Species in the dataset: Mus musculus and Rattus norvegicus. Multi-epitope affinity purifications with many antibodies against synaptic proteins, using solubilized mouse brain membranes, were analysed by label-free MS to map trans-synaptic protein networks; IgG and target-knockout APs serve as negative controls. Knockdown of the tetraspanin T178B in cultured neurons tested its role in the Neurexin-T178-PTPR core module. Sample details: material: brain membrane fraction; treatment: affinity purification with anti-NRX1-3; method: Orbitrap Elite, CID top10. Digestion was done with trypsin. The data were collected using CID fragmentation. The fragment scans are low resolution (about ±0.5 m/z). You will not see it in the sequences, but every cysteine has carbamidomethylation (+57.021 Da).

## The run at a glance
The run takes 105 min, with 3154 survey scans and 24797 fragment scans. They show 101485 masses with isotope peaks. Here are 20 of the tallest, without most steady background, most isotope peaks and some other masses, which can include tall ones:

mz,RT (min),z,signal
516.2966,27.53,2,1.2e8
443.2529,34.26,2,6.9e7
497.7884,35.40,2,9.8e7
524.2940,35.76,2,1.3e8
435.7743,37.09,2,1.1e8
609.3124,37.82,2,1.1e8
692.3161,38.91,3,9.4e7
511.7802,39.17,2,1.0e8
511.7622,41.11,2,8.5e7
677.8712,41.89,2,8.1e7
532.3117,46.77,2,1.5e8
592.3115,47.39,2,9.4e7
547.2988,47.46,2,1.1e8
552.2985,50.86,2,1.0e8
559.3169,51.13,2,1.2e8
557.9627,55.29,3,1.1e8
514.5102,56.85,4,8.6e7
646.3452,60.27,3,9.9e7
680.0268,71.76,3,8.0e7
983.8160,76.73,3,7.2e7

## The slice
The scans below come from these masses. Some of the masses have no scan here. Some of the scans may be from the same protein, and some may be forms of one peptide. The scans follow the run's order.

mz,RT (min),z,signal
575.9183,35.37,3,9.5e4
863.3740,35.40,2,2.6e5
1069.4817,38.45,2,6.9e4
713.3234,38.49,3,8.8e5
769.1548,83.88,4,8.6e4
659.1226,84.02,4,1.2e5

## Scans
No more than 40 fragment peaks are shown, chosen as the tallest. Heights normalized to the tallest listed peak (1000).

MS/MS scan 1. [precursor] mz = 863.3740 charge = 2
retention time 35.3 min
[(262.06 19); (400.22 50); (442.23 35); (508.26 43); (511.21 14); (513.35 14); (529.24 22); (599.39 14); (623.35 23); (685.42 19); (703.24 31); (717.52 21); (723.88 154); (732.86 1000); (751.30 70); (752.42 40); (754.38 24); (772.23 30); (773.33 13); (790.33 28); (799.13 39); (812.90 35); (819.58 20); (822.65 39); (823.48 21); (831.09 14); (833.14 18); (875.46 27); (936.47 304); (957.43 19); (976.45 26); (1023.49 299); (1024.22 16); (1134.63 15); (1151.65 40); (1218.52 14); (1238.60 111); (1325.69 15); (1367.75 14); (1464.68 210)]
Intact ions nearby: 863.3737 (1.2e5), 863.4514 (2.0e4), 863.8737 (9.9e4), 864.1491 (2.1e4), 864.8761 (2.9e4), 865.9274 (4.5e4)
Peptide: TCPESQSPSEDSFVR
Match probability: 99%
Source protein: Isoform 2 of Solute carrier organic anion transporter family member 3A1 (Slco3a1, Q8R3L5-2) (or a close relative)
Annotated peaks: 508.26 -> y4, 623.35 -> y5, 703.24 -> b6, 723.88 -> y13-H2O^2, 732.86 -> y13^2, 752.42 -> y6, 772.23 -> b7-H2O, 790.33 -> b7, 812.90 -> y14^2, 936.47 -> y8, 957.43 -> b9-NH3, 1023.49 -> y9, 1151.65 -> y10, 1218.52 -> b11, 1238.60 -> y11, 1464.68 -> y13

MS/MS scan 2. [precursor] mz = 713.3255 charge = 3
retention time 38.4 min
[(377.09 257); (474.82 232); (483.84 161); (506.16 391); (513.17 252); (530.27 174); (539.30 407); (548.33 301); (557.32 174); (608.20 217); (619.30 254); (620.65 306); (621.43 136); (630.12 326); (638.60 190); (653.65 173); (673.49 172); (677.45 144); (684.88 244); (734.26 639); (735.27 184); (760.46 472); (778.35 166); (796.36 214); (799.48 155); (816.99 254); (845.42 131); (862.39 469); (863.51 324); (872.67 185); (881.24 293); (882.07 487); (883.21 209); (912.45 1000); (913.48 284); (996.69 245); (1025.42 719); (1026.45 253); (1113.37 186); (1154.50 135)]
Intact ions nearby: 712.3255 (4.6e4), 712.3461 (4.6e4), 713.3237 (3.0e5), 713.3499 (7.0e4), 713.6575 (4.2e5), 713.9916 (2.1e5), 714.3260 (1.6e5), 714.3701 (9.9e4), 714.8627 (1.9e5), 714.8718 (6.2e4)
Peptide: NHEGGLSTSTEYQDIETEK
Match probability: 98%
Source protein: Isoform 2 of Solute carrier organic anion transporter family member 3A1 (Slco3a1, Q8R3L5-2) (or a close relative)
Annotated peaks: 377.09 -> y3, 483.84 -> b10-H2O^2, 506.16 -> y4, 513.17 -> y8^2, 548.33 -> b11-H2O^2, 557.32 -> b11^2, 608.20 -> b6, 619.30 -> y5, 638.60 -> b12^2, 734.26 -> y6, 735.27 -> y6+i, 760.46 -> b14^2, 778.35 -> b8-H2O, 796.36 -> b8, 816.99 -> b15^2, 862.39 -> y7, 863.51 -> y7+i, 881.24 -> b16^2, 996.69 -> b18^2, 1025.42 -> y8, 1026.45 -> y8+i, 1113.37 -> b11, 1154.50 -> y9

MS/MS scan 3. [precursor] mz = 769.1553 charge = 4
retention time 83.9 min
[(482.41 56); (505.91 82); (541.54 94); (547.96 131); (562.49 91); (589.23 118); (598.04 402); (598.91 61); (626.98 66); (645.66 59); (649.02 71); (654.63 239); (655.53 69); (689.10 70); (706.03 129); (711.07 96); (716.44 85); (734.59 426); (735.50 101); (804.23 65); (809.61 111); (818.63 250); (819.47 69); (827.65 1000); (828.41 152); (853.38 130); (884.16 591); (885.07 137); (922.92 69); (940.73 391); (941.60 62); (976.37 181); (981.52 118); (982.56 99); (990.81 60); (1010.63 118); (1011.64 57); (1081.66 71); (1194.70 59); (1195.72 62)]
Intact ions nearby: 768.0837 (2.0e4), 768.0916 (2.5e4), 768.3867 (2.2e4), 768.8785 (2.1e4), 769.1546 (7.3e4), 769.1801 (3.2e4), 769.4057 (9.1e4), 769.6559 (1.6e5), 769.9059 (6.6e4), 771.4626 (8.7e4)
Peptide: VFHESILLAIALLEGGNTTIQHSFFCR
Match probability: 99%
Source protein: Inositol 1,4,5-trisphosphate-gated calcium channel ITPR1 (Itpr1, P11881)
Annotated peaks: 482.41 -> y3, 505.91 -> b9^2, 547.96 -> y8^2, 562.49 -> b10^2, 598.04 -> b11^2, 649.02 -> y10^2, 654.63 -> b12^2, 706.03 -> y11^2, 711.07 -> b13^2, 716.44 -> y5, 734.59 -> y12^2, 804.23 -> b15^2, 818.63 -> y14-H2O^2, 827.65 -> y14^2, 853.38 -> y6, 884.16 -> y15^2, 940.73 -> y16^2, 976.37 -> y17^2, 981.52 -> y7, 990.81 -> b19^2, 1010.63 -> b9, 1011.64 -> b9+i, 1194.70 -> b11, 1195.72 -> y9

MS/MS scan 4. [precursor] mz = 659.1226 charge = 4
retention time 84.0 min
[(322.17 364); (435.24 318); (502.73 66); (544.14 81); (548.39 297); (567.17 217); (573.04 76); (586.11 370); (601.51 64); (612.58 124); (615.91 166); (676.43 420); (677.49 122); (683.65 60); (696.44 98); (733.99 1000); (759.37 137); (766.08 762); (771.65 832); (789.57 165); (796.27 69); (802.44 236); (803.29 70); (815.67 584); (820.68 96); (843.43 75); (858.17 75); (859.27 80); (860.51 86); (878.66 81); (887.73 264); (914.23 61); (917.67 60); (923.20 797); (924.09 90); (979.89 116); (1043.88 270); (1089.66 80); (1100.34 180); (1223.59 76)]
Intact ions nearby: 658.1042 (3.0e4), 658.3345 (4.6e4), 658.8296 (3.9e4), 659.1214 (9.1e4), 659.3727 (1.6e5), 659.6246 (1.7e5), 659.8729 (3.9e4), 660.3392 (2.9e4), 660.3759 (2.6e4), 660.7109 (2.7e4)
Peptide: VLLHLTMHDYPPLVSGALQLLFR
Match probability: 99%
Source protein: Inositol 1,4,5-trisphosphate-gated calcium channel ITPR1 (Itpr1, P11881)
Annotated peaks: 322.17 -> y2, 435.24 -> y3, 502.73 -> y9^2, 544.14 -> b14^3, 548.39 -> y4, 573.04 -> b15^3, 612.58 -> b10^2, 615.91 -> b17^3, 676.43 -> y5, 696.44 -> b19^3, 733.99 -> b20^3, 766.08 -> b13^2, 771.65 -> b21^3 or y6-H2O, 789.57 -> y6, 815.67 -> b14^2, 820.68 -> b22^3, 843.43 -> y7-NH3, 859.27 -> b15^2, 860.51 -> y7, 878.66 -> b16-H2O^2, 887.73 -> b16^2, 917.67 -> y8, 923.20 -> b17^2, 979.89 -> b18^2, 1043.88 -> b19^2, 1100.34 -> b20^2, 1223.59 -> b10

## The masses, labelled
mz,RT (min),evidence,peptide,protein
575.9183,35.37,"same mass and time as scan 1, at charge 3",TCPESQSPSEDSFVR,Slco3a1 (or a close relative)
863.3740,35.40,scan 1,TCPESQSPSEDSFVR,Slco3a1 (or a close relative)
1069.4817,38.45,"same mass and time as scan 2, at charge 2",NHEGGLSTSTEYQDIETEK,Slco3a1 (or a close relative)
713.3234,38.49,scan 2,NHEGGLSTSTEYQDIETEK,Slco3a1 (or a close relative)
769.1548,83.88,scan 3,VFHESILLAIALLEGGNTTIQHSFFCR,Itpr1
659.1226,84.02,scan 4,VLLHLTMHDYPPLVSGALQLLFR,Itpr1

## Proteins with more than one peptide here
- Scans 1 and 2: 2 peptides of Isoform 2 of Solute carrier organic anion transporter family member 3A1 (Slco3a1, Q8R3L5-2). These scans cover residues 658-691 of its 692 residues. Each could also come from a close relative.
- Scans 3 and 4: 2 peptides of Inositol 1,4,5-trisphosphate-gated calcium channel ITPR1 (Itpr1, P11881). These scans cover residues 1063-1085 and 1819-1845 of its 2749 residues.